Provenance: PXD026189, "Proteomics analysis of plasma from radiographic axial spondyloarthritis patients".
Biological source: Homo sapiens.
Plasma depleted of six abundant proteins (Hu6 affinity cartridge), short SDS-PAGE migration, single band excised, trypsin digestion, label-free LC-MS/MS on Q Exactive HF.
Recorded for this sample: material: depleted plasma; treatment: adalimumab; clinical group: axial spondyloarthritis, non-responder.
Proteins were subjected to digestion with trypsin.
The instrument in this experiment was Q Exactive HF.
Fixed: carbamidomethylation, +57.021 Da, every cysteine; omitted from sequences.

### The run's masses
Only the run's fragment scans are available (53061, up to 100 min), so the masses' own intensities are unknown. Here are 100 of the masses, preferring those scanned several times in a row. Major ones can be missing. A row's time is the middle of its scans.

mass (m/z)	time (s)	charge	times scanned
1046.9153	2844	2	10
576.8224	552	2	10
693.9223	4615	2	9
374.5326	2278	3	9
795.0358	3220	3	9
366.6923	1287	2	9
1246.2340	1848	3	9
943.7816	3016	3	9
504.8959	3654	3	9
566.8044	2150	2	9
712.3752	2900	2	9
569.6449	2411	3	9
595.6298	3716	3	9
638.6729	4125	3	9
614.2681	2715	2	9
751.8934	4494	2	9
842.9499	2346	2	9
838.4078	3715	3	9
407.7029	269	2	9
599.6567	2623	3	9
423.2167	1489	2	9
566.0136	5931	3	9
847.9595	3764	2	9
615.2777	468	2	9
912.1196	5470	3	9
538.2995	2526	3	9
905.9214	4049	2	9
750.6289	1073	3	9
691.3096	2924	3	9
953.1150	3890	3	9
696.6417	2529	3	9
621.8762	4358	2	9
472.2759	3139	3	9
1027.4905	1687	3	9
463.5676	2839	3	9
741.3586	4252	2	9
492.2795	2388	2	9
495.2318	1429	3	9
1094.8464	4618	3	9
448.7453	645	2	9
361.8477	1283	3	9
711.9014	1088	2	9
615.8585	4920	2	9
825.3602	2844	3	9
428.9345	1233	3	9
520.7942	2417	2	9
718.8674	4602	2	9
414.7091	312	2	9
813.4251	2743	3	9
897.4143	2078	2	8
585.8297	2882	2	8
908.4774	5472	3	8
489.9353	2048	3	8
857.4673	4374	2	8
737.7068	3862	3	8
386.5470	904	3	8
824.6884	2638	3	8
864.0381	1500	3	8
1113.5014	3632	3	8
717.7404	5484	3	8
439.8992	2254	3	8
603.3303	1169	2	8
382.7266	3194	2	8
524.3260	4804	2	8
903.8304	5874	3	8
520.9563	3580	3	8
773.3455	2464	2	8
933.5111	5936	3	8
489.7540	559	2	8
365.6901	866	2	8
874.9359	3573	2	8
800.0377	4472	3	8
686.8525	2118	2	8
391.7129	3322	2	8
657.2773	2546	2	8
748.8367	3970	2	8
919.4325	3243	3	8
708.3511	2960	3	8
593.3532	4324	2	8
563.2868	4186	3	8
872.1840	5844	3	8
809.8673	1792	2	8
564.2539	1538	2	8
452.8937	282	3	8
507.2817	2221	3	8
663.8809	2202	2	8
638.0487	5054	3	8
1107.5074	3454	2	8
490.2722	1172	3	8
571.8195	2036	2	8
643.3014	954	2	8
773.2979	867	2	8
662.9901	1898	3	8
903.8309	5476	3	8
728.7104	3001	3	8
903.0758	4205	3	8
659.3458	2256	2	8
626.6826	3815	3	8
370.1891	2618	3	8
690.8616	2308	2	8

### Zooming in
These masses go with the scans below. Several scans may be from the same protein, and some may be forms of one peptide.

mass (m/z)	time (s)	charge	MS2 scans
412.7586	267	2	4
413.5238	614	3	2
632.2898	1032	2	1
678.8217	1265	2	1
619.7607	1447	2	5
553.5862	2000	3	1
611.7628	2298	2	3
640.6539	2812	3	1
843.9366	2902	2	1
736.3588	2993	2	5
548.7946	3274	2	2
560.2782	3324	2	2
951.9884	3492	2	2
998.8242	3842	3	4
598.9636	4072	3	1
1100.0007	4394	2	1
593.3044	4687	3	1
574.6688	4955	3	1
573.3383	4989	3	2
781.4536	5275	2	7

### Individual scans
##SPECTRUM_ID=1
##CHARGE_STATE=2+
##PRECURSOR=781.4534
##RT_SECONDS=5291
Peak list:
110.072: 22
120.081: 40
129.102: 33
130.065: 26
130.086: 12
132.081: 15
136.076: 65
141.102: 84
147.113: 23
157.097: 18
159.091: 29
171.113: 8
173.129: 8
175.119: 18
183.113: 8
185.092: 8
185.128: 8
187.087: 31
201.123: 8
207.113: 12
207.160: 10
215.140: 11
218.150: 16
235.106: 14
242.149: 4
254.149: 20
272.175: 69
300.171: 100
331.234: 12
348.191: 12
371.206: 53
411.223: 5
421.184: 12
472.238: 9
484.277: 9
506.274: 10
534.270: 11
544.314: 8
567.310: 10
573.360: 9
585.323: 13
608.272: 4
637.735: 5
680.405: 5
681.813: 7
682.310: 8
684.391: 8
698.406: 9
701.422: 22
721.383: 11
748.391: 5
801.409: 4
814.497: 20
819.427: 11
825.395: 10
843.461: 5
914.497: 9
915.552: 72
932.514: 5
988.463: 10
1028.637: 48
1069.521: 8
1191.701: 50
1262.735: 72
Assignment: LWAYLTIQELLAK - secure, 99%
Source protein: Inter-alpha-trypsin inhibitor heavy chain H1 (ITIH1, P19827)
Peak assignments:
147.113,y1
218.150,y2
331.234,y3
573.360,y5
701.422,y6
814.497,y7
915.552,y8
1028.637,y9
1191.701,y10
1262.735,y11
300.171,b2
371.206,b3
534.270,b4
129.102,y1-H2O
130.086,y1-NH3
201.123,y2-NH3
684.391,y6-NH3
272.175,a2
506.274,a4
185.128,internal LA
207.113,internal AY-CO
215.140,internal LT
235.106,internal AY
242.149,internal IQ
348.191,internal AYL
421.184,internal WAY
472.238,internal TIQE
484.277,internal IQEL
136.076,Y immonium
159.091,W immonium

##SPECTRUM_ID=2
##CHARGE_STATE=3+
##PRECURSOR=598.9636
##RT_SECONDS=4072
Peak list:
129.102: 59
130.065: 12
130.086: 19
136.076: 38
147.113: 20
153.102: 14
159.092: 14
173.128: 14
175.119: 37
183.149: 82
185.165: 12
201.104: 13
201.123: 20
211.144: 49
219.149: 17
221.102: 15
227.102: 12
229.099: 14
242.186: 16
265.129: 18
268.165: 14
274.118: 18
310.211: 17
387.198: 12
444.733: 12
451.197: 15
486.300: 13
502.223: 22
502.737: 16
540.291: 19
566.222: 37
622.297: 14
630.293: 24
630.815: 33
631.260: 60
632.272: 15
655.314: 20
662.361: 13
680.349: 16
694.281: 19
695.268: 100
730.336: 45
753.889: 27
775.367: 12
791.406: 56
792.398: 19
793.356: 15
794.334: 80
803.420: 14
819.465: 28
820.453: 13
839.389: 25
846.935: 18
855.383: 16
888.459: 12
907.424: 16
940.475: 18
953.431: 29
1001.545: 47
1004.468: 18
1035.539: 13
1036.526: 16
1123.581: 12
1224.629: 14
Assignment: LKSWFEPLVEDM(ox)Q(deam)R - secure, 99%
Source protein: Apolipoprotein E (APOE, P02649)
Peak assignments:
175.119,y1
451.197,y3
566.222,y4
695.268,y5
794.334,y6
907.424,y7
1004.468,y8
502.737,y8(2+)
242.186,b2
662.361,b5
791.406,b6
888.459,b7
444.733,b7(2+)
1001.545,b8
502.223,y4-CH4SO
730.336,y6-CH4SO
940.475,y8-CH4SO
387.198,b6-H2O(2+)
310.211,internal PLV
159.092,W immonium

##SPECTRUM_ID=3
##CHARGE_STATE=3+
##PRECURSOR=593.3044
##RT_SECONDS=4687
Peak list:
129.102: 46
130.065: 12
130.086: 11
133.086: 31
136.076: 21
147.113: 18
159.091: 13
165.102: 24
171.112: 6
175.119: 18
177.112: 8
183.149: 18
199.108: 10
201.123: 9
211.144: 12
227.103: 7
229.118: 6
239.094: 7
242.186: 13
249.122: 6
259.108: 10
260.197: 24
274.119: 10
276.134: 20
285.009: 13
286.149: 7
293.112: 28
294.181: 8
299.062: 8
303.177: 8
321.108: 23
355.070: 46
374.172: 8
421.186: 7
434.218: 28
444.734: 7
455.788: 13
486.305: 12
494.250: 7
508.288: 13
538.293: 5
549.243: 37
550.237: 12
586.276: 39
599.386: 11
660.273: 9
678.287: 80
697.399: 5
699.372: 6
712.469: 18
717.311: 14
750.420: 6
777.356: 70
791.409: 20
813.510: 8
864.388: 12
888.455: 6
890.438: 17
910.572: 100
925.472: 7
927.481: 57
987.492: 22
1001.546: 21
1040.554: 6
Compared with scan 2, the neutral mass is about 16.98 Da lighter. Recurring here: scan 2's b2, b6, b7, b7(2+), b8 and y1. Moved by the same mass: scan 2's y3 to 434.218, y4 to 549.243, y5 to 678.287, y6 to 777.356, y7 to 890.438.
Assignment: LKSWFEPLVEDMQR - secure, 99%
Source protein: Apolipoprotein E (APOE, P02649)
Peak assignments:
175.119,y1
303.177,y2
434.218,y3
549.243,y4
678.287,y5
777.356,y6
890.438,y7
987.492,y8
494.250,y8(2+)
242.186,b2
791.409,b6
888.455,b7
444.734,b7(2+)
1001.546,b8
286.149,y2-NH3
660.273,y5-H2O
374.172,internal FEP
421.186,internal SWF
159.091,W immonium

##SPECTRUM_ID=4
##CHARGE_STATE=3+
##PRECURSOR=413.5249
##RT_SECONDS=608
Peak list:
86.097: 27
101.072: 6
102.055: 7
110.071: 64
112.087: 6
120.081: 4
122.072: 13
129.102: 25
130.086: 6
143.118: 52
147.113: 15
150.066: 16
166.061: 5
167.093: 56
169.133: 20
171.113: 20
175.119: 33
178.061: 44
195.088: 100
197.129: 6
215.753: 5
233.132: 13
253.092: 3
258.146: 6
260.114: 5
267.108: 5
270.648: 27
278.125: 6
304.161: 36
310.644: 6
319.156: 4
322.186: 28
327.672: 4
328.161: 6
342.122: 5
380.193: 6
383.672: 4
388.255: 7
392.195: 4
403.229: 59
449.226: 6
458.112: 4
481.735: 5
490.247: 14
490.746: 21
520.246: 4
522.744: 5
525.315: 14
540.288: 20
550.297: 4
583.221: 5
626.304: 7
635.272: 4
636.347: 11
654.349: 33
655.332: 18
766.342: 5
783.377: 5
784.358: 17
Assignment: GHM(ox)LEN(deam)HVER - secure, 98%
Source protein: Inter-alpha-trypsin inhibitor heavy chain H1 (ITIH1, P19827)
Peak assignments:
175.119,y1
304.161,y2
403.229,y3
540.288,y4
270.648,y4(2+)
328.161,y5(2+)
784.358,y6
449.226,y7(2+)
522.744,y8(2+)
195.088,b2
342.122,b3
319.156,y5-H2O(2+)
766.342,y6-H2O
490.746,y8-CH4SO(2+)
278.125,b3-CH4SO
167.093,a2
253.092,internal N(deam)H
86.097,L/I immonium
102.055,E immonium
110.071,H immonium
112.087,R-NH3 immonium

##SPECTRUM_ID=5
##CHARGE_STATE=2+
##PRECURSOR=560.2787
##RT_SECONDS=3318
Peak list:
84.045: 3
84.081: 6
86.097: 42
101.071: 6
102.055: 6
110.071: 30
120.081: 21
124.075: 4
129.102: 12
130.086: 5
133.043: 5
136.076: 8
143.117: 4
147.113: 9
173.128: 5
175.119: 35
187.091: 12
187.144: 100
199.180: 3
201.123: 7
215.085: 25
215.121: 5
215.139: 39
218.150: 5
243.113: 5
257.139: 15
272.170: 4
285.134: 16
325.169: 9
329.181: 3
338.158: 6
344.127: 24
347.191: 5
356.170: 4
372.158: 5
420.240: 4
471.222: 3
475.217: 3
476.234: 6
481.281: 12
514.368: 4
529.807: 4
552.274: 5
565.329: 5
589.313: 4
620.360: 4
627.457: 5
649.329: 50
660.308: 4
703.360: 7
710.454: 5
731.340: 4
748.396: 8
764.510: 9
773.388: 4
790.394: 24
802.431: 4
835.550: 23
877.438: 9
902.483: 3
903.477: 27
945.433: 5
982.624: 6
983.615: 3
Assignment: no reliable match

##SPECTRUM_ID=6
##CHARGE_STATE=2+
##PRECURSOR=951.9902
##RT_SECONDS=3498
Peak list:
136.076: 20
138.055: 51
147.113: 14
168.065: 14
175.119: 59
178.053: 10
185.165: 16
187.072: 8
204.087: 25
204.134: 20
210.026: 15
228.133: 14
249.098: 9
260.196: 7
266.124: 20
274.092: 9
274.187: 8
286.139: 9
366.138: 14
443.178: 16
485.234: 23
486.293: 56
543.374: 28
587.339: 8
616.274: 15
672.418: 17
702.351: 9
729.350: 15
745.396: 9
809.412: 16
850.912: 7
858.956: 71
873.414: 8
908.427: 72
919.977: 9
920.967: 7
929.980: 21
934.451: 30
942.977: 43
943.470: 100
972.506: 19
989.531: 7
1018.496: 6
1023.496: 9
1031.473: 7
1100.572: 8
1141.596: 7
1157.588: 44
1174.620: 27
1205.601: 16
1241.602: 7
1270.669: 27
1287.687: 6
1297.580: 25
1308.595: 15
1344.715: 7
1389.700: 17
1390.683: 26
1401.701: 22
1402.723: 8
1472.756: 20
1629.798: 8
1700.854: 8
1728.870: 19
Assignment: GEVQAMLGQSTEELRVR - secure, 99%
Source protein: Apolipoprotein E (APOE, P02649)
Peak assignments:
175.119,y1
274.187,y2
543.374,y4
672.418,y5
989.531,y8
1174.620,y10
1287.687,y11
745.396,y13(2+)
809.412,y14(2+)
858.956,y15(2+)
187.072,b2
286.139,b3
485.234,b5
616.274,b6
729.350,b7
1629.798,b15
1728.870,b16
972.506,y8-NH3
1100.572,y9-NH3
1157.588,y10-NH3
1270.669,y11-NH3
1401.701,y12-NH3
1472.756,y13-NH3
1700.854,a16
942.977,parent-H2O(2+)
943.470,parent-NH3(2+)
228.133,internal VQ

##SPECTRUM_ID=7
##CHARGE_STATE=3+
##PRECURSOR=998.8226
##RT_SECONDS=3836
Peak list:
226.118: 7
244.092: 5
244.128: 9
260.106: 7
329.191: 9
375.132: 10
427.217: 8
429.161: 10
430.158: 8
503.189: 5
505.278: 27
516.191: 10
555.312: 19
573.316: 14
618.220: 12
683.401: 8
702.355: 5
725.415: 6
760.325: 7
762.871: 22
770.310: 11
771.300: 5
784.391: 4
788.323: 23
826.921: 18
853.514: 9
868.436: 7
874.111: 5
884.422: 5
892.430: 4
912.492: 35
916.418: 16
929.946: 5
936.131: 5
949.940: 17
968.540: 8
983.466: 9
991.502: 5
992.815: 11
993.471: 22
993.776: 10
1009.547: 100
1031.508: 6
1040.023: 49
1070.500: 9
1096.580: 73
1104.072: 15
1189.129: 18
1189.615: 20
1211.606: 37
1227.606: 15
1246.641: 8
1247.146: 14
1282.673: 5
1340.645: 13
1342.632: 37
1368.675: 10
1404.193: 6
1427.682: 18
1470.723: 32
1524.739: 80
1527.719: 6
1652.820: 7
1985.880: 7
Assignment: GMADQDGLKPTIDKPSEDSPPLEMLGPR - secure, 99%
Source protein: Inter-alpha-trypsin inhibitor heavy chain H1 (ITIH1, P19827)
Peak assignments:
329.191,y3
573.316,y5
702.355,y6
912.492,y8
1009.547,y9
505.278,y9(2+)
1096.580,y10
1211.606,y11
1340.645,y12
1427.682,y13
1524.739,y14
762.871,y14(2+)
1652.820,y15
826.921,y15(2+)
884.422,y16(2+)
991.502,y18(2+)
1040.023,y19(2+)
1104.072,y20(2+)
1189.129,y22(2+)
1246.641,y23(2+)
936.131,y26(3+)
260.106,b3
375.132,b4
503.189,b5
618.220,b6
788.323,b8
916.418,b9
1227.606,b12
1342.632,b13
1470.723,b14
784.391,b15(2+)
892.430,b17(2+)
949.940,b18(2+)
1985.880,b19
993.471,b19(2+)
1031.508,y19-NH3(2+)
770.310,b8-H2O
771.300,b8-NH3
760.325,a8
992.815,parent-H2O(3+)
244.092,internal DQ
244.128,internal DK
427.217,internal PTID
429.161,internal PSED
430.158,internal ADQD
516.191,internal PSEDS
555.312,internal PTIDK
1247.146,y23(2+) isotope

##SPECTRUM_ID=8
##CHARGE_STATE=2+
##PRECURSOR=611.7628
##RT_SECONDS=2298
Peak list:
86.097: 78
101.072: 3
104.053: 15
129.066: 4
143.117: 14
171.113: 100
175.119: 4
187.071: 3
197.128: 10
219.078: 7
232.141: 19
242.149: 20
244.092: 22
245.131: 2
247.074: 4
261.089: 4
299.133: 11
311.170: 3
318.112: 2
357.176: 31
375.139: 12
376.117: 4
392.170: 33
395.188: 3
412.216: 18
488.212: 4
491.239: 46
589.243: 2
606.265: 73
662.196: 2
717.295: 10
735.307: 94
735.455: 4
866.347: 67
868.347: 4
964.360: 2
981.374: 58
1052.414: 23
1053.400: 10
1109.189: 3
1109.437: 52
Assignment: LGADMEDVCGR - secure, 99%
Source protein: Apolipoprotein E (APOE, P02649)
Peak assignments:
175.119,y1
232.141,y2
392.170,y3
491.239,y4
606.265,y5
735.307,y6
866.347,y7
981.374,y8
1052.414,y9
1109.437,y10
171.113,b2
242.149,b3
357.176,b4
488.212,b5
589.243,y5-NH3
717.295,y6-H2O
143.117,a2
101.072,internal GA-CO
129.066,internal GA
187.071,internal AD
219.078,internal DM-CO
244.092,internal GAD
247.074,internal DM
261.089,internal ME
318.112,internal ADM
376.117,internal DME
86.097,L/I immonium
104.053,M immonium

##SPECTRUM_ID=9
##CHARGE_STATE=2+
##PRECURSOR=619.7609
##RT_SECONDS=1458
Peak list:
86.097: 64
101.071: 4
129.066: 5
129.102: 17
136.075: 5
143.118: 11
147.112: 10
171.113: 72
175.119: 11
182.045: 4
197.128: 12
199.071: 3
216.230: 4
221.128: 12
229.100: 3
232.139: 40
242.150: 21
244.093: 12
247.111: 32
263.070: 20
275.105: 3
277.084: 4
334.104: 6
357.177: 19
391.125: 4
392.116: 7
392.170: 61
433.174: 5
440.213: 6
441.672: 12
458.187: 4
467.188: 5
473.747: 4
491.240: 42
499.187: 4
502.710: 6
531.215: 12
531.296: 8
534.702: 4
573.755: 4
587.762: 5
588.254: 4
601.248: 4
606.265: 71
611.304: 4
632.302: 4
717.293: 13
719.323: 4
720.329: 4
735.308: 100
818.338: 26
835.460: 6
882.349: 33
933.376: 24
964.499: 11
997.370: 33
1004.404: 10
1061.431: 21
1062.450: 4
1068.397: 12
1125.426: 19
Against scan 8, this peptide measures about 16.00 Da heavier. Recurring here: that scan's b3, b4, y1, y2, y3, y4, y5 and y6. Shifted by that mass: that scan's y7 to 882.349, y8 to 997.370, y9 to 1068.397, y10 to 1125.426.
Assignment: LGADM(ox)EDVCGR - secure, 99%
Source protein: Apolipoprotein E (APOE, P02649)
Peak assignments:
175.119,y1
232.139,y2
392.170,y3
491.240,y4
606.265,y5
735.308,y6
882.349,y7
441.672,y7(2+)
997.370,y8
499.187,y8(2+)
1068.397,y9
534.702,y9(2+)
1125.426,y10
171.113,b2
242.150,b3
357.177,b4
588.254,y5-H2O
717.293,y6-H2O
933.376,y8-CH4SO
467.188,y8-CH4SO(2+)
1004.404,y9-CH4SO
502.710,y9-CH4SO(2+)
1061.431,y10-CH4SO
440.213,b5-CH4SO
143.118,a2
587.762,parent-CH4SO(2+)
101.071,internal GA-CO
129.066,internal GA
244.093,internal GAD
263.070,internal DM(ox)
277.084,internal M(ox)E
334.104,internal ADM(ox)
391.125,internal GADM(ox)
86.097,L/I immonium

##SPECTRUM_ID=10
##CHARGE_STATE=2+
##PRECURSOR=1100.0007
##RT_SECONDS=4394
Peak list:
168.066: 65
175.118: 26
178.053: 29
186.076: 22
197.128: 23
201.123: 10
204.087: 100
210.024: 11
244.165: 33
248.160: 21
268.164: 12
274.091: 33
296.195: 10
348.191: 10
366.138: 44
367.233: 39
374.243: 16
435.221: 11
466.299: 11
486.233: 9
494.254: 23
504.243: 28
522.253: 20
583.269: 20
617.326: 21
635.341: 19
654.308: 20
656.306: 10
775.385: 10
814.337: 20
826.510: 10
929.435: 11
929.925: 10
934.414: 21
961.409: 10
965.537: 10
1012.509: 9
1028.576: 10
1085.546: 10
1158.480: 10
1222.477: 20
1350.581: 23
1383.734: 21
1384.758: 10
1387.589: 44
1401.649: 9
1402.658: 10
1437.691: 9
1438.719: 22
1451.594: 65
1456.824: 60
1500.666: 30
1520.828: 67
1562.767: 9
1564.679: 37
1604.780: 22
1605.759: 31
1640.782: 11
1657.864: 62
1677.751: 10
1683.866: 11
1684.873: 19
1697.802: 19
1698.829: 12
Assignment: LSSSFIITQNM(ox)FCAGYDTK - probable, 90%
Source protein: Coagulation factor X (F10, P00742)
Peak assignments:
248.160,y2
583.269,y5
654.308,y6
814.337,y7
961.409,y8
1222.477,y10
1451.594,y12
1564.679,y13
1677.751,y14
201.123,b2
522.253,b5
635.341,b6
1158.480,y10-CH4SO
1387.589,y12-CH4SO
1500.666,y13-CH4SO
504.243,b5-H2O
617.326,b6-H2O
348.191,internal SFI
374.243,internal FII
435.221,internal SSFI

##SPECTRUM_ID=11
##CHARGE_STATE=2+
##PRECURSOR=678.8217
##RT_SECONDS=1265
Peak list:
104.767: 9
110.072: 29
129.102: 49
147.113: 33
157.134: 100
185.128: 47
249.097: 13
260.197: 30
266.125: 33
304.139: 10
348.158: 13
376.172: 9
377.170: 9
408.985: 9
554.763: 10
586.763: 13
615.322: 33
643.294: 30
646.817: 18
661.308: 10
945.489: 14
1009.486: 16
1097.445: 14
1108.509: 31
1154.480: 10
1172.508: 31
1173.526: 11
Assignment: ALM(diox)DETM(ox)KELK - probable, 90%
Source protein: Apolipoprotein E (APOE, P02649)
Peak assignments:
147.113,y1
260.197,y2
1009.486,y8
1172.508,y9
586.763,y9(2+)
643.294,y10(2+)
185.128,b2
348.158,b3
1097.445,b9
129.102,y1-H2O
945.489,y8-CH4SO
554.763,y9-CH4SO(2+)
157.134,a2

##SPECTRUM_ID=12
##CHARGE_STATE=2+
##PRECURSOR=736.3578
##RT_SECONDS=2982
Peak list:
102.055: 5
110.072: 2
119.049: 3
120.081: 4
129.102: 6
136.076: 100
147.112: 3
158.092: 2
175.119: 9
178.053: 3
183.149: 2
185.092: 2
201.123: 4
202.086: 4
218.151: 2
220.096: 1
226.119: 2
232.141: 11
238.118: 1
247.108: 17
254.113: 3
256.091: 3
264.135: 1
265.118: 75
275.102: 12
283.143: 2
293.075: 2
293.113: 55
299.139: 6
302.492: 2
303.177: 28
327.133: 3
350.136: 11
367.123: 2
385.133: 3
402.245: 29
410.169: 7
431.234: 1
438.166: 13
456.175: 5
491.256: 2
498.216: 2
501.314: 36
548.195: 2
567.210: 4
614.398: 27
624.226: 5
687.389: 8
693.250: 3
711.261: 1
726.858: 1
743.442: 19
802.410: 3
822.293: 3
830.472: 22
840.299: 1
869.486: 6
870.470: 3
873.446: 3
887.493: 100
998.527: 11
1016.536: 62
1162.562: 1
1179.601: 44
Assignment: Q(deam)YYEGSEIVVAGR - secure, 99%
Source protein: Inter-alpha-trypsin inhibitor heavy chain H1 (ITIH1, P19827)
Peak assignments:
175.119,y1
232.141,y2
303.177,y3
402.245,y4
501.314,y5
614.398,y6
743.442,y7
830.472,y8
887.493,y9
1016.536,y10
1179.601,y11
293.113,b2
456.175,b3
158.092,y1-NH3
869.486,y9-H2O
870.470,y9-NH3
998.527,y10-H2O
275.102,b2-H2O
438.166,b3-H2O
567.210,b4-H2O
624.226,b5-H2O
711.261,b6-H2O
840.299,b7-H2O
102.055,a1
265.118,a2
299.139,internal YY-CO
327.133,internal YY
350.136,internal YEG
136.076,Y immonium

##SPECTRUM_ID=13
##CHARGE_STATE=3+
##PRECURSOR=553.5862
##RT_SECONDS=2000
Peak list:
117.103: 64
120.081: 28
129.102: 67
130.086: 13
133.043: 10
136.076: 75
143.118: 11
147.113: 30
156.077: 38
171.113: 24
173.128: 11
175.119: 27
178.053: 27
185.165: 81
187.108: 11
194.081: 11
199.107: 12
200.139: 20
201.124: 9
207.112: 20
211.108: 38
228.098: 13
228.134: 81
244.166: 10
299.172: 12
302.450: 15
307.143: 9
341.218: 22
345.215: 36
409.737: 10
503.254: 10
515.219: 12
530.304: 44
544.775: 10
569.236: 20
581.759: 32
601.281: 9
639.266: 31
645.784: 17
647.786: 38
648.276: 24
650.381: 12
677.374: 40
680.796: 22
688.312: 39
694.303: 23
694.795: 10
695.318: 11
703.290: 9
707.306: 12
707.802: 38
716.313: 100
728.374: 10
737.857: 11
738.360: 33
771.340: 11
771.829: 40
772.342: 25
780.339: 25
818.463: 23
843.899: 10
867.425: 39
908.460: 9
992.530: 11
Assignment: VQAAVGTSAAPVPSDNH with a calcium ion in place of two protons (+37.947 Da); the site is not settled - outside chance, 30%
Source protein: Apolipoprotein E (APOE, P02649), if the peptide is right
Peak assignments:
156.077,y1
680.796,y14(2+)
716.313,y15(2+)
780.339,y16(2+)
228.134,b2
299.172,b3
707.306,y15-H2O(2+)
707.802,y15-NH3(2+)
771.340,y16-H2O(2+)
771.829,y16-NH3(2+)
211.108,b2-NH3
200.139,a2

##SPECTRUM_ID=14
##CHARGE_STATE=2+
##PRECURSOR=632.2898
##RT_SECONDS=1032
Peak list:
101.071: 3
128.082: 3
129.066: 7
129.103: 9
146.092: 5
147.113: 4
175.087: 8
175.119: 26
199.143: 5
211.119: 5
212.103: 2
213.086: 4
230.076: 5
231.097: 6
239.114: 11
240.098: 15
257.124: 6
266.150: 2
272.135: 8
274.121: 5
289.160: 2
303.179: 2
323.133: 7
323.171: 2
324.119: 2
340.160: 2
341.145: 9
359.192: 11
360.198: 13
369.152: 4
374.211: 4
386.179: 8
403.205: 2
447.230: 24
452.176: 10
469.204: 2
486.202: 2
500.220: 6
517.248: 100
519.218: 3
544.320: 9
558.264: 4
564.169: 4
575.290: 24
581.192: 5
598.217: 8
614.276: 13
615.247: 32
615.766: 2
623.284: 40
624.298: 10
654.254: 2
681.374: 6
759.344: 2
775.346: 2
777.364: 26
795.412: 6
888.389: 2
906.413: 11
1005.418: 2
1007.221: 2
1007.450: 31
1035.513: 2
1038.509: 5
Assignment: QQTEW(ox)QSGQR - probable, 90%
Source protein: Apolipoprotein E (APOE, P02649)
Peak assignments:
175.119,y1
303.179,y2
360.198,y3
447.230,y4
575.290,y5
777.364,y6
906.413,y7
1007.450,y8
257.124,b2
558.264,y5-NH3
759.344,y6-H2O
888.389,y7-H2O
239.114,b2-H2O
240.098,b2-NH3
340.160,b3-H2O
341.145,b3-NH3
469.204,b4-H2O
101.071,a1
623.284,parent-H2O(2+)
213.086,internal TE-H2O
231.097,internal TE

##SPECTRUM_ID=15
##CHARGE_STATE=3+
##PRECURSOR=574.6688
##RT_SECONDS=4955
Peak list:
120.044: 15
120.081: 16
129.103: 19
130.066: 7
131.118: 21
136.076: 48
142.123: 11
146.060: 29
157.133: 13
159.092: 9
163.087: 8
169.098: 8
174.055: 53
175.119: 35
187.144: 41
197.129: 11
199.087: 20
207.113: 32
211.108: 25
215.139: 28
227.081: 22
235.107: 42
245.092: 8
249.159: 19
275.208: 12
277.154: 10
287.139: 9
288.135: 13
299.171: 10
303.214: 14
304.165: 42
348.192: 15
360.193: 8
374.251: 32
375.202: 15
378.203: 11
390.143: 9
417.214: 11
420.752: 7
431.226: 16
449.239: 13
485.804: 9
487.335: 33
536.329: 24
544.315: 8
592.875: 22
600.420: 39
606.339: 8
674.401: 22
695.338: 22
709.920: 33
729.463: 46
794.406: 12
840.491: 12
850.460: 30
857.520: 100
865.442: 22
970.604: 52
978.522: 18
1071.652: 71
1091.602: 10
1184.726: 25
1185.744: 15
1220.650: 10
Assignment: LW(kyn)AYLTIQELLAKR - probable, 85%
Source protein: Inter-alpha-trypsin inhibitor heavy chain H1 (ITIH1, P19827)
Peak assignments:
175.119,y1
303.214,y2
374.251,y3
487.335,y4
600.420,y5
729.463,y6
857.520,y7
970.604,y8
485.804,y8(2+)
1071.652,y9
536.329,y9(2+)
1184.726,y10
592.875,y10(2+)
674.401,y11(2+)
709.920,y12(2+)
304.165,b2
375.202,b3
840.491,y7-NH3
420.752,y7-NH3(2+)
187.144,internal LT-CO
197.129,internal LT-H2O
207.113,internal AY-CO
215.139,internal LT
235.107,internal AY
249.159,internal YL-CO
277.154,internal YL
348.192,internal AYL
360.193,internal YLT-H2O
378.203,internal YLT
449.239,internal AYLT
136.076,Y immonium
159.092,W immonium

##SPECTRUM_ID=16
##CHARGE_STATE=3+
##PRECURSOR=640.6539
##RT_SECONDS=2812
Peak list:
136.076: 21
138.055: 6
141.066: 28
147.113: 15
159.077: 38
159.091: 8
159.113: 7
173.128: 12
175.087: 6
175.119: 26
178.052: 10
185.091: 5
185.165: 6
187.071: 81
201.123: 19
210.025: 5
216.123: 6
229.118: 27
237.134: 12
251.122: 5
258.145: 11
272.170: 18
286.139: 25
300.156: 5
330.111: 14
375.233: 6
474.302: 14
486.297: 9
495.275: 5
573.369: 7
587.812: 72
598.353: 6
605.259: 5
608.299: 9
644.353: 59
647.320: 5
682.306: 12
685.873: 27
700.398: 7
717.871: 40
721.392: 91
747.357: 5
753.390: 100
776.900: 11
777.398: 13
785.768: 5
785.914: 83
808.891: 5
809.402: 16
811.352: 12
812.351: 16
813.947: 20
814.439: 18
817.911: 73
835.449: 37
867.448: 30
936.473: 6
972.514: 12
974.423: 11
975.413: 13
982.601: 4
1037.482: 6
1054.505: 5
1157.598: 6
Against scan 6, the neutral mass is about 16.97 Da heavier. Shared peaks include that scan's b2, b3 and y1. Moved by the same mass, divided by the ion's charge: that scan's y14(2+) to 817.911, y15(2+) to 867.448.
Assignment: GEVQ(deam)AM(ox)LGQSTEELRVR - secure, 99%
Source protein: Apolipoprotein E (APOE, P02649)
Peak assignments:
175.119,y1
495.275,y8(2+)
587.812,y10(2+)
644.353,y11(2+)
717.871,y12(2+)
753.390,y13(2+)
817.911,y14(2+)
867.448,y15(2+)
187.071,b2
286.139,b3
972.514,y8-NH3
1157.598,y10-NH3
685.873,y12-CH4SO(2+)
721.392,y13-CH4SO(2+)
785.914,y14-CH4SO(2+)
809.402,y14-NH3(2+)
835.449,y15-CH4SO(2+)
159.077,a2
258.145,a3
201.123,internal EV-CO
229.118,internal EV
300.156,internal VQ(deam)A

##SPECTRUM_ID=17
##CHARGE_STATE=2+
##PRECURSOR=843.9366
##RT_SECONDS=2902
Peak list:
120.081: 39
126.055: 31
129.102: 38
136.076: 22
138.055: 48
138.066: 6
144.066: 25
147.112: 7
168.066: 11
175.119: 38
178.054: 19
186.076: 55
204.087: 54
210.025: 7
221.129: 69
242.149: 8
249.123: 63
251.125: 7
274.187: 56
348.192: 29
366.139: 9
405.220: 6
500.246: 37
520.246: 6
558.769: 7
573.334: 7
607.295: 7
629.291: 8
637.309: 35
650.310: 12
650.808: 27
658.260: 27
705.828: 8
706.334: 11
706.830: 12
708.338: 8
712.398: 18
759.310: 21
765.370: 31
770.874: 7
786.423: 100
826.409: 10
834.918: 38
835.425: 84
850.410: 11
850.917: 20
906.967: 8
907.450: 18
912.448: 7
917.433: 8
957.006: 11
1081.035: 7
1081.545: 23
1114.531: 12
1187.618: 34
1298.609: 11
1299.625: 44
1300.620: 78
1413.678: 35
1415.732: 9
Assignment: DRLDEVKEQ(deam)VAEVR - probable, 95%
Source protein: Apolipoprotein E (APOE, P02649)
Peak assignments:
175.119,y1
274.187,y2
573.334,y5
1187.618,y10
1415.732,y12
786.423,y13(2+)
500.246,b4
629.291,b5
1114.531,b9
607.295,b10(2+)
1413.678,b12
834.918,parent-H2O(2+)
835.425,parent-NH3(2+)

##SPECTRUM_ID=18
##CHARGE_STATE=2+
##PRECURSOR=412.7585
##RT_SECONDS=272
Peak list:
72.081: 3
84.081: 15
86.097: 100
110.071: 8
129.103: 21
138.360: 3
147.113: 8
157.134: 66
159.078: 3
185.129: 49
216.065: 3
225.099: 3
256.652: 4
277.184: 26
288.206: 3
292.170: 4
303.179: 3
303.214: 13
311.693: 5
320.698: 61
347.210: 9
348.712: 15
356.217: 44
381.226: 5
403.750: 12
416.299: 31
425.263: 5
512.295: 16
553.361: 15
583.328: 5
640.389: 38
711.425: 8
Assignment: LASHLRK - secure, 99%
Source protein: Apolipoprotein E (APOE, P02649)
Peak assignments:
147.113,y1
303.214,y2
416.299,y3
553.361,y4
277.184,y4(2+)
640.389,y5
320.698,y5(2+)
711.425,y6
356.217,y6(2+)
185.129,b2
129.103,y1-H2O
311.693,y5-H2O(2+)
347.210,y6-H2O(2+)
157.134,a2
403.750,parent-H2O(2+)
159.078,internal AS
225.099,internal SH
84.081,K-NH3 immonium
86.097,L/I immonium
110.071,H immonium

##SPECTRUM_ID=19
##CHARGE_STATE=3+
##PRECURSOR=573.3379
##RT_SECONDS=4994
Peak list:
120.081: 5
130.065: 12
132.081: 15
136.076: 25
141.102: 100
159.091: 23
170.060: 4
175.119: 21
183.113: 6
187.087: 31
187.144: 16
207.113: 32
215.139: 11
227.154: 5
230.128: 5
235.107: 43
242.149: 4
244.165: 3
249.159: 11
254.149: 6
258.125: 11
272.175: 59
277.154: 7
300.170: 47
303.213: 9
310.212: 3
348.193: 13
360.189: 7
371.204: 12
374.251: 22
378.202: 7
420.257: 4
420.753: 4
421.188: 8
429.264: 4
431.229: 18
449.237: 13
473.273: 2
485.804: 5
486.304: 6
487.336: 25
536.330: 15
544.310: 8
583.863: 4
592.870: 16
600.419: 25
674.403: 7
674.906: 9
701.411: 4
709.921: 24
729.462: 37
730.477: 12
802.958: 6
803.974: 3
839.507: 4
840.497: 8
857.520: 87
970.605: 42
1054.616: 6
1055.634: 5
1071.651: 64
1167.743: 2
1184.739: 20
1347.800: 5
Against scan 15, the neutral mass is about 3.99 Da lighter. Shared peaks include scan 15's y8, y8(2+), y9, y9(2+), y10, y10(2+), y11(2+) and y12(2+). Moved by the same mass: that scan's b2 to 300.170, b3 to 371.204.
Assignment: LWAYLTIQELLAKR - secure, 99%
Source protein: Inter-alpha-trypsin inhibitor heavy chain H1 (ITIH1, P19827)
Peak assignments:
175.119,y1
303.213,y2
374.251,y3
487.336,y4
600.419,y5
729.462,y6
857.520,y7
429.264,y7(2+)
970.605,y8
485.804,y8(2+)
1071.651,y9
536.330,y9(2+)
1184.739,y10
592.870,y10(2+)
1347.800,y11
674.403,y11(2+)
709.921,y12(2+)
802.958,y13(2+)
300.170,b2
371.204,b3
839.507,y7-H2O
840.497,y7-NH3
420.257,y7-H2O(2+)
420.753,y7-NH3(2+)
1054.616,y9-NH3
583.863,y10-H2O(2+)
701.411,y12-NH3(2+)
272.175,a2
187.144,internal LT-CO
207.113,internal AY-CO
215.139,internal LT
230.128,internal WA-CO
235.107,internal AY
242.149,internal IQ
249.159,internal YL-CO
258.125,internal WA
277.154,internal YL
348.193,internal AYL
360.189,internal YLT-H2O
378.202,internal YLT
421.188,internal WAY
449.237,internal AYLT
136.076,Y immonium
159.091,W immonium
486.304,y8(2+) isotope
674.906,y11(2+) isotope

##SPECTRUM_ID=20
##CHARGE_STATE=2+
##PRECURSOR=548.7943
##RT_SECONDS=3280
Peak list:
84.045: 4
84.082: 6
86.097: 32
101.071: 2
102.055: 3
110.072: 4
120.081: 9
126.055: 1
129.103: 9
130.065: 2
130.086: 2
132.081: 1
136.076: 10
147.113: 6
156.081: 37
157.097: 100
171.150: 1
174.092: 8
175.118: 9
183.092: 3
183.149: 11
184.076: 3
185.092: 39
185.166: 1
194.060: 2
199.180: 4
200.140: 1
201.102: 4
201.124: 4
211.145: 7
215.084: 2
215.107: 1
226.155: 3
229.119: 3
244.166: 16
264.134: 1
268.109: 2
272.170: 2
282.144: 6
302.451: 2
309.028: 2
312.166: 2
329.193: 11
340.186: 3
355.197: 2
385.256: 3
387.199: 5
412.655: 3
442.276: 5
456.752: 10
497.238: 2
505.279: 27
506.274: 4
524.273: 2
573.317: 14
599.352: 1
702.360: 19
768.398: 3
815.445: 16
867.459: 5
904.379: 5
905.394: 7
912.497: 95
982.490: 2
Against scan 7, this peptide measures about 1897.87 Da lighter. The peaks in common include that scan's y3, y5, y6, y8 and y9(2+).
Assignment: SPPLEMLGPR - secure, 99%
Source protein: Inter-alpha-trypsin inhibitor heavy chain H1 (ITIH1, P19827)
Peak assignments:
175.118,y1
272.170,y2
329.193,y3
442.276,y4
573.317,y5
702.360,y6
815.445,y7
912.497,y8
456.752,y8(2+)
505.279,y9(2+)
185.092,b2
282.144,b3
524.273,b5
768.398,b7
312.166,y3-NH3
264.134,b3-H2O
157.097,a2
183.149,internal PL-CO
211.145,internal PL
340.186,internal PLE
84.045,E-H2O immonium
86.097,L/I immonium
102.055,E immonium

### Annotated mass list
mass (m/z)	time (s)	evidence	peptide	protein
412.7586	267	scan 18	LASHLRK	APOE
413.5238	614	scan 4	GHM(ox)LEN(deam)HVER	ITIH1
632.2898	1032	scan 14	QQTEW(ox)QSGQR	APOE
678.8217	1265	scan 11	ALM(diox)DETM(ox)KELK	APOE
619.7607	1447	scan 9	LGADM(ox)EDVCGR	APOE
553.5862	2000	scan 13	VQAAVGTSAAPVPSDNH and a calcium ion in place of two protons (+37.947 Da), position not fixed by the fragments (only a guess)	APOE, if the peptide is right
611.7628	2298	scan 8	LGADMEDVCGR	APOE
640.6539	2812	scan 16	GEVQ(deam)AM(ox)LGQSTEELRVR	APOE
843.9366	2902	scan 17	DRLDEVKEQ(deam)VAEVR	APOE
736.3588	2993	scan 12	Q(deam)YYEGSEIVVAGR	ITIH1
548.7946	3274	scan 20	SPPLEMLGPR	ITIH1
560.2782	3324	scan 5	unknown	-
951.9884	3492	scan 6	GEVQAMLGQSTEELRVR	APOE
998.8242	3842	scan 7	GMADQDGLKPTIDKPSEDSPPLEMLGPR	ITIH1
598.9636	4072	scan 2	LKSWFEPLVEDM(ox)Q(deam)R	APOE
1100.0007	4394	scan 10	LSSSFIITQNM(ox)FCAGYDTK	F10
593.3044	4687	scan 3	LKSWFEPLVEDMQR	APOE
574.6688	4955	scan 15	LW(kyn)AYLTIQELLAKR	ITIH1
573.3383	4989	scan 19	LWAYLTIQELLAKR	ITIH1
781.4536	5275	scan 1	LWAYLTIQELLAK	ITIH1

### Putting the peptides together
- Scans 1, 4, 7, 12, 15, 19 and 20: 6 peptides of Inter-alpha-trypsin inhibitor heavy chain H1 (ITIH1, P19827). These scans cover residues 502-514, 555-578 and 613-640 of its 911 residues.
- Scans 2, 3, 6, 8, 9, 11, 14, 16, 17 and 18: 7 peptides of Apolipoprotein E (APOE, P02649). These scans cover residues 34-43, 80-90, 122-132, 138-161, 245-258 and 279-292 of its 317 residues. Scan 13 may belong here too.